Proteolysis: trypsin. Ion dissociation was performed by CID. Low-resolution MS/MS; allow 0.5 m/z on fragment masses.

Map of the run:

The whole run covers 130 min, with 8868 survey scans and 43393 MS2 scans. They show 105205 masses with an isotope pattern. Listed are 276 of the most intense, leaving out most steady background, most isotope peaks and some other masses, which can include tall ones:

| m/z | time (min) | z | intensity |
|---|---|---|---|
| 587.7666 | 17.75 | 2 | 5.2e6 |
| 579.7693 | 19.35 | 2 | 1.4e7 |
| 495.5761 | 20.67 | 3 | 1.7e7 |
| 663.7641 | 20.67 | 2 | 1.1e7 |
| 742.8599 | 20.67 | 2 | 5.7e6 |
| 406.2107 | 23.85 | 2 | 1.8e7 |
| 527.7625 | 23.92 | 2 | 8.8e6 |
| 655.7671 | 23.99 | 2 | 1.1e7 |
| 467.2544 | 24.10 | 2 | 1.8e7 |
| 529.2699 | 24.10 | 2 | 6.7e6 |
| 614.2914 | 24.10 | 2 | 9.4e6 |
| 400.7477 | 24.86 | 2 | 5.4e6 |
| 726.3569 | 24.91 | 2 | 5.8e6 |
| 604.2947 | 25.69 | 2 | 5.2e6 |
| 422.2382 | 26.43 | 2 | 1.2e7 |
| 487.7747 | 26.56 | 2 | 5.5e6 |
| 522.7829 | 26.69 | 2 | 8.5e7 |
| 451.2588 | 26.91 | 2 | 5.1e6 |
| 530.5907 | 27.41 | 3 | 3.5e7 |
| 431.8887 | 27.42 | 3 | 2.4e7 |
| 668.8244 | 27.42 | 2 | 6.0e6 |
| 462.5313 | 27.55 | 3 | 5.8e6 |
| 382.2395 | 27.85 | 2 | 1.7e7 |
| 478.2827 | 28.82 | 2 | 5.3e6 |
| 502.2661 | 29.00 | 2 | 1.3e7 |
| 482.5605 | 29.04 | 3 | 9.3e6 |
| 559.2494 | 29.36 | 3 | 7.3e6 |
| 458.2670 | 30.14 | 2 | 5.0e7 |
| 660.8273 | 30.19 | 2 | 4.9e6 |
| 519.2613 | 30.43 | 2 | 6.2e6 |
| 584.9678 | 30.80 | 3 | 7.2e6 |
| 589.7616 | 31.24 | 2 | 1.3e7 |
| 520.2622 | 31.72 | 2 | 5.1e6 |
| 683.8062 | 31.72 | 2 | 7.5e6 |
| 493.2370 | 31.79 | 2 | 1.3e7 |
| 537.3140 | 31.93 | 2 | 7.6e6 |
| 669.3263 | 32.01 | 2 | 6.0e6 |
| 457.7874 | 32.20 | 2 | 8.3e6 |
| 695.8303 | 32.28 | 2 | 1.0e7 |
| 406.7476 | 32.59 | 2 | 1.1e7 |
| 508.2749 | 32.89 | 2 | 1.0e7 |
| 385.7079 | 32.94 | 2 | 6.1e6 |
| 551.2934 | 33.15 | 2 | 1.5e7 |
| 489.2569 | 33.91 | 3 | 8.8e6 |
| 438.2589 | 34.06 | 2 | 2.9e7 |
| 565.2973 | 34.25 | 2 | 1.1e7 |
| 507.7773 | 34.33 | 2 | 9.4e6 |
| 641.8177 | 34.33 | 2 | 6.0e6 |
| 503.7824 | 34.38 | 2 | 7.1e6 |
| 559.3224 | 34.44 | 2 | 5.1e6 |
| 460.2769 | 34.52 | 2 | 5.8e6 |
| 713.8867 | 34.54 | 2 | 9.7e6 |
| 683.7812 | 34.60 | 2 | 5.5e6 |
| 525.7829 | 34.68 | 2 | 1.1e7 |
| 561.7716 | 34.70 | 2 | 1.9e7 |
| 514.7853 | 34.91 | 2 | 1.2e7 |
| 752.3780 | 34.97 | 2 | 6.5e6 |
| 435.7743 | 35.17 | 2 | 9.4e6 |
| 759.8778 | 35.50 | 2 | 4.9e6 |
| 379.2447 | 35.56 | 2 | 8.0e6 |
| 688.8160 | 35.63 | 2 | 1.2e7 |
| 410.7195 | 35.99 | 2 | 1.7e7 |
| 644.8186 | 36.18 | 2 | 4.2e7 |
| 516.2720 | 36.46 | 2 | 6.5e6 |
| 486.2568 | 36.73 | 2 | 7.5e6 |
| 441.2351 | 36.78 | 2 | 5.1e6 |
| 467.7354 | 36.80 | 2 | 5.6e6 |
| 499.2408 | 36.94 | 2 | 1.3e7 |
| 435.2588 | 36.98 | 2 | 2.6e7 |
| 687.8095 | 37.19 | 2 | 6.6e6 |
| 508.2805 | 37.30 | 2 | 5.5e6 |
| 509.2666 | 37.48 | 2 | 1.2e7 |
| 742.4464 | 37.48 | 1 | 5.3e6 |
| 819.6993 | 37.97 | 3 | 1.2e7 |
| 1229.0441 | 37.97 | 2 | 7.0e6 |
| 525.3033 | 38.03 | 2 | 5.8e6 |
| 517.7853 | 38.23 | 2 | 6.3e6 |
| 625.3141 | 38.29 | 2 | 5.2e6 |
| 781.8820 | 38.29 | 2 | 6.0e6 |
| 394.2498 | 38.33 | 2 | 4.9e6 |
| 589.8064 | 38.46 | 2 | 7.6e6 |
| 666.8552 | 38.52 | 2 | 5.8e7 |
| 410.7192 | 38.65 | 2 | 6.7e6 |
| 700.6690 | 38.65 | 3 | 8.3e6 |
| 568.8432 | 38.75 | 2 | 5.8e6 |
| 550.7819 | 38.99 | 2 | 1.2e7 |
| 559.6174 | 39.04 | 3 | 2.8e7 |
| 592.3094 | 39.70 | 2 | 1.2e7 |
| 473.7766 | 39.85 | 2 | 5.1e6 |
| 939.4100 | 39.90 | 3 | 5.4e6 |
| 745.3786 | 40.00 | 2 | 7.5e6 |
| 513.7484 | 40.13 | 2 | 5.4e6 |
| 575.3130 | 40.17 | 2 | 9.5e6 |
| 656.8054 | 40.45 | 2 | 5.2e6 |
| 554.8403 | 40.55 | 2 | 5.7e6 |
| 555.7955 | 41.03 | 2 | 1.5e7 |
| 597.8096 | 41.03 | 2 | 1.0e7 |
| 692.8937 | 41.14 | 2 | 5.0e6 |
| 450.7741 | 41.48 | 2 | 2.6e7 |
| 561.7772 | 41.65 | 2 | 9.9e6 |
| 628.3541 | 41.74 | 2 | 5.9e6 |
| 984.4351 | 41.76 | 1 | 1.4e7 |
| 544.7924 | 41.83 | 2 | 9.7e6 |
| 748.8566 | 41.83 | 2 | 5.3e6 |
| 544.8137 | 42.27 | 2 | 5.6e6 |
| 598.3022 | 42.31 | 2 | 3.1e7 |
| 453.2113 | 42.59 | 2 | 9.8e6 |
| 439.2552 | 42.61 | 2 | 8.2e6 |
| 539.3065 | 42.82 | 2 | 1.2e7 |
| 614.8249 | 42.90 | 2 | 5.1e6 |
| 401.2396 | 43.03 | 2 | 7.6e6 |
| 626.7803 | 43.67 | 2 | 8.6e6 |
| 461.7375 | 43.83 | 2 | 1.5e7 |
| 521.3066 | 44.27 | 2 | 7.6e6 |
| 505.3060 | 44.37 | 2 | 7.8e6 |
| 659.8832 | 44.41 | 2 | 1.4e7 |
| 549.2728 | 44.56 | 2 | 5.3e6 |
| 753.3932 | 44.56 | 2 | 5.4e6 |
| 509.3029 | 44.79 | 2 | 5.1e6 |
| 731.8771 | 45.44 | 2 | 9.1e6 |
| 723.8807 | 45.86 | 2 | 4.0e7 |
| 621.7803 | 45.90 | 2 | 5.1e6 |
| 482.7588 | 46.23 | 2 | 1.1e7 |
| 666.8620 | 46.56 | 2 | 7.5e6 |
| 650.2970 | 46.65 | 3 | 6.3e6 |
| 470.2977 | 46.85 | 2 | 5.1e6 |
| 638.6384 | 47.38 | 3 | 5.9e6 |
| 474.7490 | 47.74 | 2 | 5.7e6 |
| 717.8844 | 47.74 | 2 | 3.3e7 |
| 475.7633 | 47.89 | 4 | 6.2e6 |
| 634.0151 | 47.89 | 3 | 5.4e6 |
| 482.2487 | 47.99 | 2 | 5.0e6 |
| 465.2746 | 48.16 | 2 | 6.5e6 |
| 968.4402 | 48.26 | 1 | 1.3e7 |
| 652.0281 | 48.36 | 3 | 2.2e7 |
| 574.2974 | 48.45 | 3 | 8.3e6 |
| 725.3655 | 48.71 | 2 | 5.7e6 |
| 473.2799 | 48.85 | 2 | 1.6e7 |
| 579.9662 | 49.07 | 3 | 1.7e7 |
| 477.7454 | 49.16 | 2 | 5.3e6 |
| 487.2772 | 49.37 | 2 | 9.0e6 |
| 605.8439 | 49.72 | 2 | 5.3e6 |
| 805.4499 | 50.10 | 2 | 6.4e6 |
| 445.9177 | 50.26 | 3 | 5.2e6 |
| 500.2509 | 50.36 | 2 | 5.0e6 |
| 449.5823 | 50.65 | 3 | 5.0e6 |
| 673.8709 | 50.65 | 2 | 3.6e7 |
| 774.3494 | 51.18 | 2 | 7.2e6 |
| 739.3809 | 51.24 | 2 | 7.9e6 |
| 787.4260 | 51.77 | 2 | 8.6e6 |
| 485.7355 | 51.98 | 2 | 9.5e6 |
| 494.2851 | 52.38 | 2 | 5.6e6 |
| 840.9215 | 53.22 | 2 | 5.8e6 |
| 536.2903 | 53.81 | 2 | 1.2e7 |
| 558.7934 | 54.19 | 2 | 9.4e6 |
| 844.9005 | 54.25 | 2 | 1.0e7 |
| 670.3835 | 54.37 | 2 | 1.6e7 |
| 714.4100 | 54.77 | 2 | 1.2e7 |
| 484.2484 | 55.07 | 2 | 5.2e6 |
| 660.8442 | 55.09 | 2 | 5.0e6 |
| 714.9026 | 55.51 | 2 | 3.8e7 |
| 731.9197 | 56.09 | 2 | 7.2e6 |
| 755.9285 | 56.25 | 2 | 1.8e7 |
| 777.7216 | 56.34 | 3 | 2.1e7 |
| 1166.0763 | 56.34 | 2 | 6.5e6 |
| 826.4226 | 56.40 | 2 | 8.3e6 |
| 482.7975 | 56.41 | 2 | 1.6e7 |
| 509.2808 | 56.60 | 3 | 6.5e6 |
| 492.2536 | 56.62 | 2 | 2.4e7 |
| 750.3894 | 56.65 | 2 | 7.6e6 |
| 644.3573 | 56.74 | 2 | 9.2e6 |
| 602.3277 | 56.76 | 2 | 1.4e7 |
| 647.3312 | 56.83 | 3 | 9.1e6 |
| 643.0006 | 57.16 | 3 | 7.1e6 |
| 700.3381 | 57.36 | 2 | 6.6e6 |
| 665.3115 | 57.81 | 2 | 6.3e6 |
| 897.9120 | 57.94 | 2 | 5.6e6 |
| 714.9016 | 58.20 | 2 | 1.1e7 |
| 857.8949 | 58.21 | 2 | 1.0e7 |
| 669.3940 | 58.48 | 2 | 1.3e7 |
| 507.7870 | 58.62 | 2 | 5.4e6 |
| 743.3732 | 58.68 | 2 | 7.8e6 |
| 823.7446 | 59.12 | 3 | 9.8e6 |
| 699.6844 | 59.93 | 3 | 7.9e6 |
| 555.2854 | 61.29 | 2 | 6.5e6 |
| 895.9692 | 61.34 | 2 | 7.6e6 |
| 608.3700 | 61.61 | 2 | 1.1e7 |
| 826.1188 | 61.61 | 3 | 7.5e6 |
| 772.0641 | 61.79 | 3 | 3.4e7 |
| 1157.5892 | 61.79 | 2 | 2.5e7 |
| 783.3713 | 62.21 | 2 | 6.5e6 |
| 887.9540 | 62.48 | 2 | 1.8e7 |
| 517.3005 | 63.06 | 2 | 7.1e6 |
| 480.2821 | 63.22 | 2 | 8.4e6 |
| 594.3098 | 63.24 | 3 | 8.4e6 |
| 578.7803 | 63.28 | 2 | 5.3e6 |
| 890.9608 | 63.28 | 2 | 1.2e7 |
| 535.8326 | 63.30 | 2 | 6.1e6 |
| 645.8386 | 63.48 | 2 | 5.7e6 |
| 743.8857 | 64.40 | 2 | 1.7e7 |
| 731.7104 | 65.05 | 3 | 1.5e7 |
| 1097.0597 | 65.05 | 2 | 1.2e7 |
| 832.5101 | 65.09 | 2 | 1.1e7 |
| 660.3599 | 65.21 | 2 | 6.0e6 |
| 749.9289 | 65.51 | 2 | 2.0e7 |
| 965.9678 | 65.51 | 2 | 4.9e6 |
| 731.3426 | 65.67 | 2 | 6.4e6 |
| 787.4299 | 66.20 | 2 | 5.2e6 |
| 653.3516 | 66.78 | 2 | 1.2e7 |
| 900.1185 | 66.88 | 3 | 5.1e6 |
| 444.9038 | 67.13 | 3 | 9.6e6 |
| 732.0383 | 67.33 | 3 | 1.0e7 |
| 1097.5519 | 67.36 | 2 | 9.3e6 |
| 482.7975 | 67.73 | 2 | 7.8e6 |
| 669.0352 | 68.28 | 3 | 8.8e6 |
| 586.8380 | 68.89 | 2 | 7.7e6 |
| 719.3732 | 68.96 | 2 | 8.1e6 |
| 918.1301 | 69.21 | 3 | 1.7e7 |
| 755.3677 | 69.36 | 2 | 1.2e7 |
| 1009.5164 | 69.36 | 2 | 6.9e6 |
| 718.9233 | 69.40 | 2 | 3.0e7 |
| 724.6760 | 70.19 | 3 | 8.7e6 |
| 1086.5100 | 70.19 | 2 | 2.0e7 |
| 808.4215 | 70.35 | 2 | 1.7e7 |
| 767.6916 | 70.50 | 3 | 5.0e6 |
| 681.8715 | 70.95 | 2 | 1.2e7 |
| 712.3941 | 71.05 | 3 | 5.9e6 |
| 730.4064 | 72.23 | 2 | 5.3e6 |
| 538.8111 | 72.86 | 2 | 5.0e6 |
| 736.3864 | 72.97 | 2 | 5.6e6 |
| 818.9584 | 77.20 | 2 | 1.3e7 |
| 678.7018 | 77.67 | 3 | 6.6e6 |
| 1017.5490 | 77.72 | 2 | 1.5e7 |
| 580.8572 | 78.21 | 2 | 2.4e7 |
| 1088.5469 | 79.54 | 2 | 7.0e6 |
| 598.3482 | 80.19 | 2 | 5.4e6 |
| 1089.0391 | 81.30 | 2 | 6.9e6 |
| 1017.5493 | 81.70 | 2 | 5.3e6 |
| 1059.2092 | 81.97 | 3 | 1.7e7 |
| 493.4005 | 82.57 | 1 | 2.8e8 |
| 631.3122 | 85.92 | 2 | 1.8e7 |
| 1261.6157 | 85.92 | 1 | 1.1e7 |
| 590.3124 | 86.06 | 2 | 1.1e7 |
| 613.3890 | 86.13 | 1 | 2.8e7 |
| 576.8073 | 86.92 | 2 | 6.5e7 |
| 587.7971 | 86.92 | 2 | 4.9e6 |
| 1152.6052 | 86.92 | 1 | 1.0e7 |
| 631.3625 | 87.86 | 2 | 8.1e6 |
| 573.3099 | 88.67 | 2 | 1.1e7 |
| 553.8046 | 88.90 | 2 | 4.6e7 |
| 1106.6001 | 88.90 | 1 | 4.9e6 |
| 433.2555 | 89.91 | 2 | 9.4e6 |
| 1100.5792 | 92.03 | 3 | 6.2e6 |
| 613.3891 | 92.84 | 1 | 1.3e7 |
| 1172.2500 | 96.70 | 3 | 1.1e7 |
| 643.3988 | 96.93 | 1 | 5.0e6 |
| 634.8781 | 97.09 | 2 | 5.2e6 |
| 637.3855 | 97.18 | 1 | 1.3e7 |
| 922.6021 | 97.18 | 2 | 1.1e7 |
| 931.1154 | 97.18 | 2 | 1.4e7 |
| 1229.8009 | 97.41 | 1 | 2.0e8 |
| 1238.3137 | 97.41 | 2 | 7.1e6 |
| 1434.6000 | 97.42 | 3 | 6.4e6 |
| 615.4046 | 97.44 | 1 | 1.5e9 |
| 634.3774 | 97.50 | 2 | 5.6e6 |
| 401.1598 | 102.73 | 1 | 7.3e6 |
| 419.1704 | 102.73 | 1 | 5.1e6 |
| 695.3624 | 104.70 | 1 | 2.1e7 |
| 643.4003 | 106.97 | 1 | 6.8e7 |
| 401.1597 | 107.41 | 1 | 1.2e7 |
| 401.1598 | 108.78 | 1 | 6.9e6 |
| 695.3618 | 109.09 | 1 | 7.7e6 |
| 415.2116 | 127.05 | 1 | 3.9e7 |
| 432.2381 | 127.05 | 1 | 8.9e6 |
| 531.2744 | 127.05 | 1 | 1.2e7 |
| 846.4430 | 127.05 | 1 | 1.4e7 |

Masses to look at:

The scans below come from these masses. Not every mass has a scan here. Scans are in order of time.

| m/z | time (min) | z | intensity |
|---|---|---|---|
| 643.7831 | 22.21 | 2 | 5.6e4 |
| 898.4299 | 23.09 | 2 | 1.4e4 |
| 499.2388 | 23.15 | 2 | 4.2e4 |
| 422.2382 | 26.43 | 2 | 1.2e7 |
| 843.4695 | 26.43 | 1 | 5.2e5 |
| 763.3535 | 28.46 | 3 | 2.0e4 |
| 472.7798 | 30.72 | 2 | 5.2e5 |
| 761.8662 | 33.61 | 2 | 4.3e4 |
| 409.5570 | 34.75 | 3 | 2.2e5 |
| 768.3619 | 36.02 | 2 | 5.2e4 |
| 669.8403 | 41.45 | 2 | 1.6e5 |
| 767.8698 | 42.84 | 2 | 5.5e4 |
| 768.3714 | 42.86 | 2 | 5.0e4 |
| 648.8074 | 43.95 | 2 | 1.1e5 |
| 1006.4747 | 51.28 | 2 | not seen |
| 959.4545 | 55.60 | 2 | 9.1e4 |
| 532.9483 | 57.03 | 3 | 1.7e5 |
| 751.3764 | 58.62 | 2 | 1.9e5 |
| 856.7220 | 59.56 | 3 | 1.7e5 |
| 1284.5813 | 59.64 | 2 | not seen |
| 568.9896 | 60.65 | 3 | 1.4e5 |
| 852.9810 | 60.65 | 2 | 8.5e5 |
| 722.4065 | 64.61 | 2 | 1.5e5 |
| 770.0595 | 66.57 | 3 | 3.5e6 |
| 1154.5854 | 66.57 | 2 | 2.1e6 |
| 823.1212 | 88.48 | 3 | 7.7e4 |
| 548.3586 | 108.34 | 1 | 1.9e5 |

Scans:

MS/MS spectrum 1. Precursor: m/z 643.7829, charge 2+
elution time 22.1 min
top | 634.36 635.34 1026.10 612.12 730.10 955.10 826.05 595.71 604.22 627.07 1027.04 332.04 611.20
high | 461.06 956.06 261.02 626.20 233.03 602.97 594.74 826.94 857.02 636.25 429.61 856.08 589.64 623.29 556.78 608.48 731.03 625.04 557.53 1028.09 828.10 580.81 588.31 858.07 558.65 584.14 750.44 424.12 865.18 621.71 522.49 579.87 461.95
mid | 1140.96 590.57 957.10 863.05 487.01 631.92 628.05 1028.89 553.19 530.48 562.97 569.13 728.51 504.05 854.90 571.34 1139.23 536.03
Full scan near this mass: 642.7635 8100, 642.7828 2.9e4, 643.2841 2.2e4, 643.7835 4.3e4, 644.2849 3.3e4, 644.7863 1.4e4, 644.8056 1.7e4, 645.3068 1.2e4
Candidates: {"M(ox)IAEGESEYNK": 0.99}
Ion assignments:
* 233.03 = a2
* 261.02 = y2 or b2
* 332.04 = b3
* 424.12 = y3
* 461.06 = b4
* 461.95 = b4 13C
* 536.03 = y4-NH3
* 553.19 = y4
* 634.36 = parent-H2O++
* 826.05 = y7
* 826.94 = y7 13C
* 863.05 = b8
* 955.10 = y8
* 956.06 = y8 13C
* 1026.10 = y9
* 1027.04 = y9 13C
* 1139.23 = y10

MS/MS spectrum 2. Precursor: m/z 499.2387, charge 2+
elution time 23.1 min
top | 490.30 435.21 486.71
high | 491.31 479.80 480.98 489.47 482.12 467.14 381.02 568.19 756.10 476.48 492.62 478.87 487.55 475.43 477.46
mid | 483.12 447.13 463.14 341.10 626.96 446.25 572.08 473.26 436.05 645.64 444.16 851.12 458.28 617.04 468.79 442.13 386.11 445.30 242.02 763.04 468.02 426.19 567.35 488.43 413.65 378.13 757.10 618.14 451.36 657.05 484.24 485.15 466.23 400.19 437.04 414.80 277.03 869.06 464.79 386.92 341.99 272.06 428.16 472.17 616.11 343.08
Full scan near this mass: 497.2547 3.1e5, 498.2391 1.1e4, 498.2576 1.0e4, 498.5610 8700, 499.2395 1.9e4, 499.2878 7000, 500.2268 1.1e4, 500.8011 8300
Candidates: {"GALEM(ox)VSM(ox)K": 0.99}
Ion assignments:
* 242.02 = b3
* 277.03 = y2-NH3
* 381.02 = y3
* 435.21 = y7++
* 479.80 = y4
* 490.30 = parent-H2O++
* 617.04 = b6
* 626.96 = y5
* 756.10 = y6
* 757.10 = y6 13C
* 851.12 = b8
* 869.06 = y7

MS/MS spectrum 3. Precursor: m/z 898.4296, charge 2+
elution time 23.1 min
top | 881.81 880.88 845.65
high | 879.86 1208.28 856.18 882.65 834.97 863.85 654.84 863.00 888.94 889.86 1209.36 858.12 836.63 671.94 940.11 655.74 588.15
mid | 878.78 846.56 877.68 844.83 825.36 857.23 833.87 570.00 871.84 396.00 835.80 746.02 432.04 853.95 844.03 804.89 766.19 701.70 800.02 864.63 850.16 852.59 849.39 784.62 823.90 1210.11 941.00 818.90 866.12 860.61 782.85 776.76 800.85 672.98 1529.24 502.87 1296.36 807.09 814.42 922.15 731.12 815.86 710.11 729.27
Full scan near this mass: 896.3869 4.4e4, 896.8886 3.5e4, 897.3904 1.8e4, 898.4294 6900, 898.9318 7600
Candidates: {"HEFSSPPSAPPKEEEK": 0.60, "none of these": 0.40}
Ion assignments:
* 396.00 = b3-H2O
* 570.00 = b5-H2O
* 588.15 = b5
* 825.36 = b15++
* 856.18 = y7
* 857.23 = y7 13C
* 922.15 = b9-H2O
* 940.11 = b9
* 941.00 = b9 13C
* 1208.28 = y11
* 1209.36 = y11 13C

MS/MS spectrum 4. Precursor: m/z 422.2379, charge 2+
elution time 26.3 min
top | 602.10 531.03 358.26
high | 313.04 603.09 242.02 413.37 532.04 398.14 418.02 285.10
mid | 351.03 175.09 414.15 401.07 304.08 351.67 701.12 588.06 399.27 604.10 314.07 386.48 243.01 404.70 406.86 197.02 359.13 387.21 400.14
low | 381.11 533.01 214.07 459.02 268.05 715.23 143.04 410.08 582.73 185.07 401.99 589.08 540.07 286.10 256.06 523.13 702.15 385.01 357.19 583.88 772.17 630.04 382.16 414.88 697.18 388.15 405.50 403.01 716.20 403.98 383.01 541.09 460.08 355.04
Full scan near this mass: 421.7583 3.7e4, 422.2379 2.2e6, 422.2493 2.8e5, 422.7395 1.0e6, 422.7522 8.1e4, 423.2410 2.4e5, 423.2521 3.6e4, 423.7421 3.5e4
Candidates: {"AGIALNER": 0.99}
Ion assignments:
* 175.09 = y1
* 214.07 = a3
* 242.02 = b3
* 285.10 = a4
* 304.08 = y2
* 313.04 = b4
* 358.26 = y6++
* 398.14 = a5
* 401.07 = y3-NH3
* 401.99 = y3-NH3 13C
* 413.37 = parent-H2O++
* 418.02 = y3
* 523.13 = b6-NH3
* 531.03 = y4
* 532.04 = y4 13C
* 540.07 = b6
* 602.10 = y5
* 603.09 = y5 13C
* 715.23 = y6
* 716.20 = y6 13C
* 772.17 = y7

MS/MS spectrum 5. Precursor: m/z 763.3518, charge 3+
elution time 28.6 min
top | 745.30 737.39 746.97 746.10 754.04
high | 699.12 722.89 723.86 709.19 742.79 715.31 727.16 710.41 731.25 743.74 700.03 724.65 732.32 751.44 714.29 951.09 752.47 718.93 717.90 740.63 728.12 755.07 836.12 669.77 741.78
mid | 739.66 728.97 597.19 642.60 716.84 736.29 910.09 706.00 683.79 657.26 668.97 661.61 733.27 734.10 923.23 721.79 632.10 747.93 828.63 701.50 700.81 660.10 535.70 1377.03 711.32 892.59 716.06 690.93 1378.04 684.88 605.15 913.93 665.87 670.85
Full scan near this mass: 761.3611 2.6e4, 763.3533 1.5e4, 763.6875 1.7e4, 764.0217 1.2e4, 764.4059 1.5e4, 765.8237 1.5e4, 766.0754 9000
Candidates: {"AEDQPKPETVNQDGFQDNGAK": 0.90}
Ion assignments:
* 597.19 = y11++
* 605.15 = b11++
* 727.16 = b13++
* 923.23 = y17++

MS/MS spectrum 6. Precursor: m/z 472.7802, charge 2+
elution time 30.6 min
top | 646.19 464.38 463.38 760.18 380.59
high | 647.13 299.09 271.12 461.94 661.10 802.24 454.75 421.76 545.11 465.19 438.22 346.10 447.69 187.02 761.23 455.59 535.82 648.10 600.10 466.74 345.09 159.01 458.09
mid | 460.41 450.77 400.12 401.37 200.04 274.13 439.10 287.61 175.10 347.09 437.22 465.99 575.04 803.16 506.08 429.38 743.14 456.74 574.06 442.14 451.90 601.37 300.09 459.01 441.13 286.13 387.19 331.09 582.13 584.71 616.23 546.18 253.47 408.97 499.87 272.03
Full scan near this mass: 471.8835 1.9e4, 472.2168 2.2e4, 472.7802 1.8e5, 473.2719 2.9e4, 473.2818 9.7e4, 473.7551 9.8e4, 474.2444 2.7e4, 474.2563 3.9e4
Candidates: {"AAGVTSIAVR": 0.99}
Ion assignments:
* 200.04 = b3
* 274.13 = y2
* 299.09 = b4
* 345.09 = y3
* 400.12 = b5
* 437.22 = y9++
* 441.13 = y4-NH3
* 458.09 = y4
* 463.38 = parent-H2O++
* 545.11 = y5
* 546.18 = y5 13C
* 582.13 = b7-H2O
* 600.10 = b7
* 646.19 = y6
* 647.13 = y6 13C
* 802.24 = y8
* 803.16 = y8 13C

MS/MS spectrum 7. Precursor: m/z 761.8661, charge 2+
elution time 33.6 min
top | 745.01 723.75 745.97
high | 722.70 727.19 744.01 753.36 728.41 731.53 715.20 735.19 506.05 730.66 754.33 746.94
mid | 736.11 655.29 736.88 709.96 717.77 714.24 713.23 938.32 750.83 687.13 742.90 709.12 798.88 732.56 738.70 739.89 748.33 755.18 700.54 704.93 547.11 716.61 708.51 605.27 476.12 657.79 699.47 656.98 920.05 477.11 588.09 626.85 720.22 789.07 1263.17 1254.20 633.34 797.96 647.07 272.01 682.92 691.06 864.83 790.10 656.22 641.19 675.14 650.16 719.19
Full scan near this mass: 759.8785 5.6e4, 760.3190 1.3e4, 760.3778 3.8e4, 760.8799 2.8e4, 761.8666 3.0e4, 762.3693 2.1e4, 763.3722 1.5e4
Candidates: no peptide assigned

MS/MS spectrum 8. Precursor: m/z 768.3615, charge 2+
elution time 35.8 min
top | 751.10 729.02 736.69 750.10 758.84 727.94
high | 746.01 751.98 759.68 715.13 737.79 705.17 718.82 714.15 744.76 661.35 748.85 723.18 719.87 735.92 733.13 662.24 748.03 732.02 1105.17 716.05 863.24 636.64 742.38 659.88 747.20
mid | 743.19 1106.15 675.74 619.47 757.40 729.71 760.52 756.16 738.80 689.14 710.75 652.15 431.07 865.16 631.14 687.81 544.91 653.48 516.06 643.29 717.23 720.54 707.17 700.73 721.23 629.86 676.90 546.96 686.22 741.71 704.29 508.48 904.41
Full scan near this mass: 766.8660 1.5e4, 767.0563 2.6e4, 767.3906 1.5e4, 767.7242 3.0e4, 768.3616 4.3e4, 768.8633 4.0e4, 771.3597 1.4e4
Candidates: {"DPAFNQM(ox)AEQLQK": 0.90}
Ion assignments:
* 431.07 = b4

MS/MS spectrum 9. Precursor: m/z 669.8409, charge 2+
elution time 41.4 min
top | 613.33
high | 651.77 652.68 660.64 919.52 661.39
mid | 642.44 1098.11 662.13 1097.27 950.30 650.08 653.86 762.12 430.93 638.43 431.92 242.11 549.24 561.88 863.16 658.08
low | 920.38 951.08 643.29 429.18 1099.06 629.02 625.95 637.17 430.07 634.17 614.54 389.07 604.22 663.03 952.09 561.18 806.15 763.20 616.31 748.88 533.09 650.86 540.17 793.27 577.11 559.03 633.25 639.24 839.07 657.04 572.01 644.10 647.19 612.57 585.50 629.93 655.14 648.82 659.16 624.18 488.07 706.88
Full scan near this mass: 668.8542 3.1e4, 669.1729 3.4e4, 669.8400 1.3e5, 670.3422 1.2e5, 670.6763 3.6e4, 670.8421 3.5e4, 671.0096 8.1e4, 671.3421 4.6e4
Candidates: {"LQM(ox)STTPFLER": 0.99}
Ion assignments:
* 242.11 = b2
* 389.07 = b3
* 559.03 = b5-H2O
* 577.11 = b5
* 613.33 = y10++
* 660.64 = parent-H2O++
* 762.12 = y6
* 763.20 = y6 13C
* 863.16 = y7
* 950.30 = y8
* 1097.27 = y9

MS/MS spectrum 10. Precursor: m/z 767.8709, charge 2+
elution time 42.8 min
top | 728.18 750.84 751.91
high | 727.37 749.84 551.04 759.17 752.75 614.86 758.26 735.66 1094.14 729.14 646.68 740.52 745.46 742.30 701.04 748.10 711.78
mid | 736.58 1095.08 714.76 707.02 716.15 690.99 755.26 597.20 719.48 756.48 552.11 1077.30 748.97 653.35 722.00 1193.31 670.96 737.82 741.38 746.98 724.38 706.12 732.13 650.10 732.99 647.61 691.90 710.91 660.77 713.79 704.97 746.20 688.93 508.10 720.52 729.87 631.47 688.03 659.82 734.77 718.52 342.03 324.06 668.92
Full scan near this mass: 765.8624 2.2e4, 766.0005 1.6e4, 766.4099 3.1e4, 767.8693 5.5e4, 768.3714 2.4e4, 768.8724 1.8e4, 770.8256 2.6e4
Candidates: {"EIVVDDVDVEQM(ox)K": 0.99}
Ion assignments:
* 324.06 = b3-H2O
* 342.03 = b3
* 551.04 = y4
* 552.11 = y4 13C
* 653.35 = b6-H2O
* 759.17 = parent-H2O++

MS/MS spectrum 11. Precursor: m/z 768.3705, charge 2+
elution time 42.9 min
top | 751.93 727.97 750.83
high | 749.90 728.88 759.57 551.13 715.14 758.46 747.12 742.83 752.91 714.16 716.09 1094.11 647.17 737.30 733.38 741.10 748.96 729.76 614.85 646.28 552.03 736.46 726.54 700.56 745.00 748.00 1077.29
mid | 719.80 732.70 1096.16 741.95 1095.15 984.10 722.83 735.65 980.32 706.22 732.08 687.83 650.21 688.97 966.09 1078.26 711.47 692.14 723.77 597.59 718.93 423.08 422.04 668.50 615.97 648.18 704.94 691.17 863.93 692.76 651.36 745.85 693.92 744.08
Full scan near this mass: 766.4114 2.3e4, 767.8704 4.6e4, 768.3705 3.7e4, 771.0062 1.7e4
Candidates: {"EIVVDDVDVEQM(ox)K as its M+1 isotope": 0.95}
Ion assignments:
* 422.04 = y3
* 551.13 = y4
* 650.21 = y5

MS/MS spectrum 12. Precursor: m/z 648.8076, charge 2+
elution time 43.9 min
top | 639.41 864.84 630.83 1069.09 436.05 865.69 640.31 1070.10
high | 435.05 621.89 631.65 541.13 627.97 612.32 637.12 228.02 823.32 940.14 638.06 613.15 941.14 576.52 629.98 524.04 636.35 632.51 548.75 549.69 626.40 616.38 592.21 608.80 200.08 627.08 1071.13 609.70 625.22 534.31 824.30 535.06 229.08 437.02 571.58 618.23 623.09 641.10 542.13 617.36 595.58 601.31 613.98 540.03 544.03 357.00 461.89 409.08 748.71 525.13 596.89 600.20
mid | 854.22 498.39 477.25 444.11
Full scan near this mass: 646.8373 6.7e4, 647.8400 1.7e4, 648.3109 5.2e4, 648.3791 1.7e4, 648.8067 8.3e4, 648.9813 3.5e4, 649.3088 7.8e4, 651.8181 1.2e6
Candidates: {"NIESSELDFSR": 0.99}
Ion assignments:
* 200.08 = a2
* 228.02 = b2
* 357.00 = b3
* 409.08 = y3
* 444.11 = b4
* 524.04 = y4
* 637.12 = y5
* 639.41 = parent-H2O++
* 940.14 = y8
* 1069.09 = y9
* 1070.10 = y9 13C

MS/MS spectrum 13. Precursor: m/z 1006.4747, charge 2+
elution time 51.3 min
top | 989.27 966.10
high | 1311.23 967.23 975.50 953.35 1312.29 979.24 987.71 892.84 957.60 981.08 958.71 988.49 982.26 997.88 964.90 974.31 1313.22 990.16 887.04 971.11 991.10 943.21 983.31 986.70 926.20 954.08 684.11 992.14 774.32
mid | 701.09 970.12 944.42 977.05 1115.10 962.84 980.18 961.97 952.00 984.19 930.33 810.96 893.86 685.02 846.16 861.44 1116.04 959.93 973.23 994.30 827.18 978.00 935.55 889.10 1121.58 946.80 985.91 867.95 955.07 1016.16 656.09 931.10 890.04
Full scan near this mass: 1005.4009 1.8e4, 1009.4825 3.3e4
Candidates: {"QVYGGPVPVVEGEDYTM(ox)R": 0.90}
Ion assignments:
* 684.11 = b7-NH3
* 701.09 = b7 or y5
* 887.04 = y7
* 892.84 = y16++
* 1016.16 = y8
* 1115.10 = y9
* 1116.04 = y9 13C
* 1311.23 = y11
* 1312.29 = y11 13C

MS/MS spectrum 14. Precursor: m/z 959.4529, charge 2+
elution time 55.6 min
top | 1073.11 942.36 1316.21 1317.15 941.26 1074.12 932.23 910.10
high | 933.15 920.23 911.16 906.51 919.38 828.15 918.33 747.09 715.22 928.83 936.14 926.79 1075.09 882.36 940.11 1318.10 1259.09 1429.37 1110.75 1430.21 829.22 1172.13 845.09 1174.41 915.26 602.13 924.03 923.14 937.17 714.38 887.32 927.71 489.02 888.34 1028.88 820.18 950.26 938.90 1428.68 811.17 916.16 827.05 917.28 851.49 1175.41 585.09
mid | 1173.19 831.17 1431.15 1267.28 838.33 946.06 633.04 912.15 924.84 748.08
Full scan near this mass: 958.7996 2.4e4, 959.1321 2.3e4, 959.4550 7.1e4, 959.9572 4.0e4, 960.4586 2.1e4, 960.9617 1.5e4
Candidates: {"FNNLIGSVYYNDGNEAK": 0.99}
Ion assignments:
* 489.02 = b4
* 585.09 = b5-NH3
* 602.13 = b5
* 633.04 = y6
* 715.22 = y13++
* 747.09 = y7
* 748.08 = y7 13C
* 827.05 = b8-H2O
* 845.09 = b8
* 910.10 = y8
* 950.26 = parent-H2O++
* 1073.11 = y9
* 1074.12 = y9 13C
* 1172.13 = y10
* 1173.19 = y10 13C
* 1259.09 = y11
* 1267.28 = b11-H2O
* 1316.21 = y12
* 1317.15 = y12 13C
* 1429.37 = y13
* 1430.21 = y13 13C

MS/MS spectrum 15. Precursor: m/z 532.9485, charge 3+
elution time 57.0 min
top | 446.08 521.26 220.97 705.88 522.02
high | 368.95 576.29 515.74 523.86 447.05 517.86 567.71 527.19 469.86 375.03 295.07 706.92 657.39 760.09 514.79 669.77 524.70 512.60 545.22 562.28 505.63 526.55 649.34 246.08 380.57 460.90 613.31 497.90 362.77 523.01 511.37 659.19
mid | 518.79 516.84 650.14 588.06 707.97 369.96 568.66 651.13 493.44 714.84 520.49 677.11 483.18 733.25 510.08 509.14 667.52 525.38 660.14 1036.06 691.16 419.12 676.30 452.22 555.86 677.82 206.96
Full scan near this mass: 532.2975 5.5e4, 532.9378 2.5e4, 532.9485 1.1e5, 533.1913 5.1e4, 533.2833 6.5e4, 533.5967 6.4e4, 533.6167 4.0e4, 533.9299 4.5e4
Candidates: {"WPGFHVITNVAEAR": 0.99}
Ion assignments:
* 246.08 = y2
* 362.77 = b6++
* 375.03 = y3
* 380.57 = y7++
* 419.12 = b7++
* 446.08 = y4
* 447.05 = y4 13C
* 469.86 = b8++
* 517.86 = b9-H2O++
* 526.55 = b9++
* 545.22 = y5
* 576.29 = b10++
* 657.39 = y12++
* 659.19 = y6
* 676.30 = b12++
* 705.88 = y13++
* 760.09 = y7

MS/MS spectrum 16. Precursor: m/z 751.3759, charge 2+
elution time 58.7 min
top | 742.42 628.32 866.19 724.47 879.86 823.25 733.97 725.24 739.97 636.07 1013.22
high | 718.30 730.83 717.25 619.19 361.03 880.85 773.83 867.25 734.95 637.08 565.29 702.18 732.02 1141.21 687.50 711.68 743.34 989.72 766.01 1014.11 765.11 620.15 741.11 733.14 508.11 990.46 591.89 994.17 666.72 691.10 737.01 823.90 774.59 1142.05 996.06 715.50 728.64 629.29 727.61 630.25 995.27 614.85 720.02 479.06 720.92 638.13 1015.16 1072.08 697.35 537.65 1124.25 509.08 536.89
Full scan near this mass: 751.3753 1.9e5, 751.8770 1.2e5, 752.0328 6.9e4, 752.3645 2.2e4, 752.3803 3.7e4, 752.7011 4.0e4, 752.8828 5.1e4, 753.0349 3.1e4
Candidates: {"VFNQFTEQFSVR": 0.99}
Ion assignments:
* 361.03 = y3 or b3
* 508.11 = y4
* 628.32 = y10++
* 636.07 = y5 or b5
* 720.02 = b6-NH3
* 737.01 = b6
* 742.42 = parent-H2O++
* 765.11 = y6
* 866.19 = y7
* 867.25 = y7 13C
* 994.17 = b8
* 995.27 = b8 13C
* 1013.22 = y8
* 1014.11 = y8 13C
* 1124.25 = b9-NH3 or y9-NH3
* 1141.21 = y9
* 1142.05 = y9 13C

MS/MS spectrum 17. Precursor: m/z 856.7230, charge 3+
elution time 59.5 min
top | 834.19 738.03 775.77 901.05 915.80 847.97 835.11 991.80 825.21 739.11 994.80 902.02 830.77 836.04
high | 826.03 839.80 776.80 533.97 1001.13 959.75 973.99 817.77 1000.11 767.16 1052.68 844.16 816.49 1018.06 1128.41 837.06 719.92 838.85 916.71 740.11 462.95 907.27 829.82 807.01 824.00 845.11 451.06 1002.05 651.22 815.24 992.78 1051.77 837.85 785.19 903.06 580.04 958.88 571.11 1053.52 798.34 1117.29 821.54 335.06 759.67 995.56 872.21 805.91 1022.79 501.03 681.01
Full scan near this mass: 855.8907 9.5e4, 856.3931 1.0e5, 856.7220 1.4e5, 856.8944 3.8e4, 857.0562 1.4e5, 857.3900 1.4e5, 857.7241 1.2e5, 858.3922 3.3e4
Candidates: {"FATFIASSNGNDETIVYGM(ox)AQC(cam)R": 0.99}
Ion assignments:
* 335.06 = y2
* 451.06 = y7++
* 462.95 = y3
* 533.97 = y4
* 580.04 = b5
* 651.22 = b6
* 681.01 = y5
* 738.03 = y6 or b7
* 775.77 = b15-H2O++
* 815.24 = y14++
* 825.21 = b8
* 834.19 = b16++
* 872.21 = y15++
* 901.05 = y7
* 902.02 = y7 13C
* 915.80 = y16++ or b17++
* 959.75 = y17++
* 994.80 = y18++
* 1000.11 = y8
* 1018.06 = b19++
* 1051.77 = y19++
* 1117.29 = b21++

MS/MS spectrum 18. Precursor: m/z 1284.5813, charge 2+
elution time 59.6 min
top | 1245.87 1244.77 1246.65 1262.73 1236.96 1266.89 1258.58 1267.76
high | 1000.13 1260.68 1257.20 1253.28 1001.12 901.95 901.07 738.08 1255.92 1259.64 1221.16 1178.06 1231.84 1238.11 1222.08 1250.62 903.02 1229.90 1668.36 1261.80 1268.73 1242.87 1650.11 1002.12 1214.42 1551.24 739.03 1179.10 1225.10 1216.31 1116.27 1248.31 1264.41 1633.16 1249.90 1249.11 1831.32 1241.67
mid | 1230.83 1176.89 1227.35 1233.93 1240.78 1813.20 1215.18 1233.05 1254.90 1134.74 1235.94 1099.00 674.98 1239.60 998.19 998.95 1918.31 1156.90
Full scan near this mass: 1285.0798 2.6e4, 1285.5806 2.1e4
Candidates: {"FATFIASSNGNDETIVYGM(ox)AQC(cam)R": 0.90}
Ion assignments:
* 738.08 = y6 or b7
* 901.07 = y7
* 1000.13 = y8
* 1214.42 = y10

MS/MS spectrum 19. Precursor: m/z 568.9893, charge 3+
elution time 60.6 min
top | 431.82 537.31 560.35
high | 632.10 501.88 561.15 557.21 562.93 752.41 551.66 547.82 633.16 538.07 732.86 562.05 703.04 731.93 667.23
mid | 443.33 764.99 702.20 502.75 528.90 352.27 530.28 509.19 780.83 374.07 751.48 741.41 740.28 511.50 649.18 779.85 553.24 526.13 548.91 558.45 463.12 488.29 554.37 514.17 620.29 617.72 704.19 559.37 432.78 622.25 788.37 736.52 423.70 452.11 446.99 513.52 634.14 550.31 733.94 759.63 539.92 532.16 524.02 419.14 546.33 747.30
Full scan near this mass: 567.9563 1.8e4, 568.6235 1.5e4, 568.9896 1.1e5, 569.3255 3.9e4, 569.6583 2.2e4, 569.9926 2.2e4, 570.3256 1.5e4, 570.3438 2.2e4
Candidates: {"LAYVLQGTGVAGIEVSK": 0.90}
Ion assignments:
* 423.70 = b8++
* 446.99 = b4
* 452.11 = b9++
* 501.88 = b10++
* 509.19 = y11++
* 537.31 = b11++
* 560.35 = b5
* 562.93 = parent-H2O+++
* 622.25 = b13++
* 632.10 = y6
* 633.16 = y6 13C
* 703.04 = y7
* 704.19 = y7 13C
* 779.85 = b16++

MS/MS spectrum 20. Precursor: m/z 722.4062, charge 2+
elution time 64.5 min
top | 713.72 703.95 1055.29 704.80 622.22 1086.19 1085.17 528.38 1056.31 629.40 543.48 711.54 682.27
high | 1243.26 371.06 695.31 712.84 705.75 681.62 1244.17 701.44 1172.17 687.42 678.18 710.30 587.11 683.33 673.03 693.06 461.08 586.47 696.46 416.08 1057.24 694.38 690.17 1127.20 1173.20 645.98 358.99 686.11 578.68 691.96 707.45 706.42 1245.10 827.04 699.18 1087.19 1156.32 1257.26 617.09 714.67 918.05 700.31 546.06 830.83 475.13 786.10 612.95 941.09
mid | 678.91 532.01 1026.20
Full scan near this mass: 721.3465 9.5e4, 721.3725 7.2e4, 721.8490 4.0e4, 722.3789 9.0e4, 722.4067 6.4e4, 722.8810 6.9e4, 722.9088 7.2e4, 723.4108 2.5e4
Candidates: {"SVTTPLDIAAQISK": 0.99}
Ion assignments:
* 371.06 = b4-H2O
* 475.13 = y4
* 528.38 = y10++
* 629.40 = y12++
* 678.91 = y13++
* 713.72 = parent-H2O++

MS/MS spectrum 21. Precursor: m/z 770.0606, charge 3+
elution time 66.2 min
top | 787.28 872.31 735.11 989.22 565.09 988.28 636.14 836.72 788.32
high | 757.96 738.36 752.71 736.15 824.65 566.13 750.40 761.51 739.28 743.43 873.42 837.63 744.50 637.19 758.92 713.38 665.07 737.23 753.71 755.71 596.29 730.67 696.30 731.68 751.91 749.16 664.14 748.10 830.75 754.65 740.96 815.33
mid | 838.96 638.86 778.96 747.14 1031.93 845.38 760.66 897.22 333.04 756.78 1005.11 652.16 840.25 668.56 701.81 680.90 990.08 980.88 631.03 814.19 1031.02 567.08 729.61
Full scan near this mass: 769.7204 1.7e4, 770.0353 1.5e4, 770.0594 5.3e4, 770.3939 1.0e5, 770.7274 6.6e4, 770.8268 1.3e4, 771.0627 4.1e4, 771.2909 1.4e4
Candidates: {"GFQPSPYEVLGGGANVVAPGYTK": 0.90}
Ion assignments:
* 333.04 = b3
* 565.09 = y5
* 566.13 = y5 13C
* 636.14 = y6
* 637.19 = y6 13C
* 652.16 = y14++
* 680.90 = b14++
* 701.81 = y15++
* 735.11 = y7
* 736.15 = y7 13C
* 787.28 = b16++
* 836.72 = b17++
* 872.31 = b18++
* 988.28 = y20++
* 1031.02 = b21++

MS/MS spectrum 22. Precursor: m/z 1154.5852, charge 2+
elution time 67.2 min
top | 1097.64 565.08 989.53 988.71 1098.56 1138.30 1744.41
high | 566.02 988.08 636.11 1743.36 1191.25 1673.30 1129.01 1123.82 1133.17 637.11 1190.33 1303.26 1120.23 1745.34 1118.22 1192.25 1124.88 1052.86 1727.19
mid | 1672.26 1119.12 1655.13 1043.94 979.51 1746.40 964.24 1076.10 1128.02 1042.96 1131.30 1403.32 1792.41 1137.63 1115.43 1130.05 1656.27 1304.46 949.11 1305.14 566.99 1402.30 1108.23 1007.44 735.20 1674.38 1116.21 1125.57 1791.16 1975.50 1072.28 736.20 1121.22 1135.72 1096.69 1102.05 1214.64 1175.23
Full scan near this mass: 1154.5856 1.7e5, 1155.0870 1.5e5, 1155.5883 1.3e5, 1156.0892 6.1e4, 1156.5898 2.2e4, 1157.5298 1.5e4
The same neutral mass as scan 21, at another charge. Shared peaks include that scan's y5, y6, y7 and y20++.
Candidates: {"GFQPSPYEVLGGGANVVAPGYTK": 0.99}
Ion assignments:
* 565.08 = y5
* 636.11 = y6
* 735.20 = y7
* 988.71 = y20++
* 1076.10 = y11
* 1115.43 = y12-H2O
* 1118.22 = b10
* 1119.12 = b10 13C
* 1133.17 = y12
* 1175.23 = b11
* 1190.33 = y13
* 1303.26 = y14
* 1402.30 = y15

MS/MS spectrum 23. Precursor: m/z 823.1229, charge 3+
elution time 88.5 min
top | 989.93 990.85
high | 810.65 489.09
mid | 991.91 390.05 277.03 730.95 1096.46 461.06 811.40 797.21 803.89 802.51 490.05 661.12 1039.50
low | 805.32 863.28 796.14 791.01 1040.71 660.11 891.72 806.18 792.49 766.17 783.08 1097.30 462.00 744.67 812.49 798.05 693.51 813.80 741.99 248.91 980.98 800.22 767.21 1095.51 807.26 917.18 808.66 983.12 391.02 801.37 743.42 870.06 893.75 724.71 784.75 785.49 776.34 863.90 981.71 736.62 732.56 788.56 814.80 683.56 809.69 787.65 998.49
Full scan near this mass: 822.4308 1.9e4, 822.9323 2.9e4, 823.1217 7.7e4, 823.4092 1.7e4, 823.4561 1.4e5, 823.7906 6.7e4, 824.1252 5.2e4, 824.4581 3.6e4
Candidates: {"FELVPVGPLLPSAFLDGKDPLDK": 0.85, "none of these": 0.15}
Ion assignments:
* 277.03 = b2
* 390.05 = b3
* 391.02 = b3 13C
* 489.09 = b4
* 490.05 = b4 13C
* 791.01 = b15++
* 863.28 = y16++
* 989.93 = y19++
* 1039.50 = y20++

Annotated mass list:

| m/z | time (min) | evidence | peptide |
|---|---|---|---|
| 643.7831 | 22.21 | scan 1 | M(ox)IAEGESEYNK |
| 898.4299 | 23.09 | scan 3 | HEFSSPPSAPPKEEEK (uncertain) |
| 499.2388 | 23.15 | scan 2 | GALEM(ox)VSM(ox)K |
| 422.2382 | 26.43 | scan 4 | AGIALNER |
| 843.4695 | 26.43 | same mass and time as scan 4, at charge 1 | AGIALNER |
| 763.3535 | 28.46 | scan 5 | AEDQPKPETVNQDGFQDNGAK |
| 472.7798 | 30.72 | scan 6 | AAGVTSIAVR |
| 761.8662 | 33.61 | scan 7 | not assigned |
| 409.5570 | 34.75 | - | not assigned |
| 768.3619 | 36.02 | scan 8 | DPAFNQM(ox)AEQLQK |
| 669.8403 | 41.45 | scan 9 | LQM(ox)STTPFLER |
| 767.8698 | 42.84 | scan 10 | EIVVDDVDVEQM(ox)K |
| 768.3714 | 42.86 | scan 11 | EIVVDDVDVEQM(ox)K as its M+1 isotope |
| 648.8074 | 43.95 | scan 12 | NIESSELDFSR |
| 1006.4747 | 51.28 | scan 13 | QVYGGPVPVVEGEDYTM(ox)R |
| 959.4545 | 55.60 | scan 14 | FNNLIGSVYYNDGNEAK |
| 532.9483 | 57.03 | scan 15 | WPGFHVITNVAEAR |
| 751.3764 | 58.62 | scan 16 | VFNQFTEQFSVR |
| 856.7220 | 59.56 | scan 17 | FATFIASSNGNDETIVYGM(ox)AQC(cam)R |
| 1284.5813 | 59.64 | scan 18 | FATFIASSNGNDETIVYGM(ox)AQC(cam)R |
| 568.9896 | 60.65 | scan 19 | LAYVLQGTGVAGIEVSK |
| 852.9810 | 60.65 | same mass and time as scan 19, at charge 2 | LAYVLQGTGVAGIEVSK |
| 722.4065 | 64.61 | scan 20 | SVTTPLDIAAQISK |
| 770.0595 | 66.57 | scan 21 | GFQPSPYEVLGGGANVVAPGYTK |
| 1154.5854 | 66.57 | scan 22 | GFQPSPYEVLGGGANVVAPGYTK |
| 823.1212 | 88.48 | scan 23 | FELVPVGPLLPSAFLDGKDPLDK |
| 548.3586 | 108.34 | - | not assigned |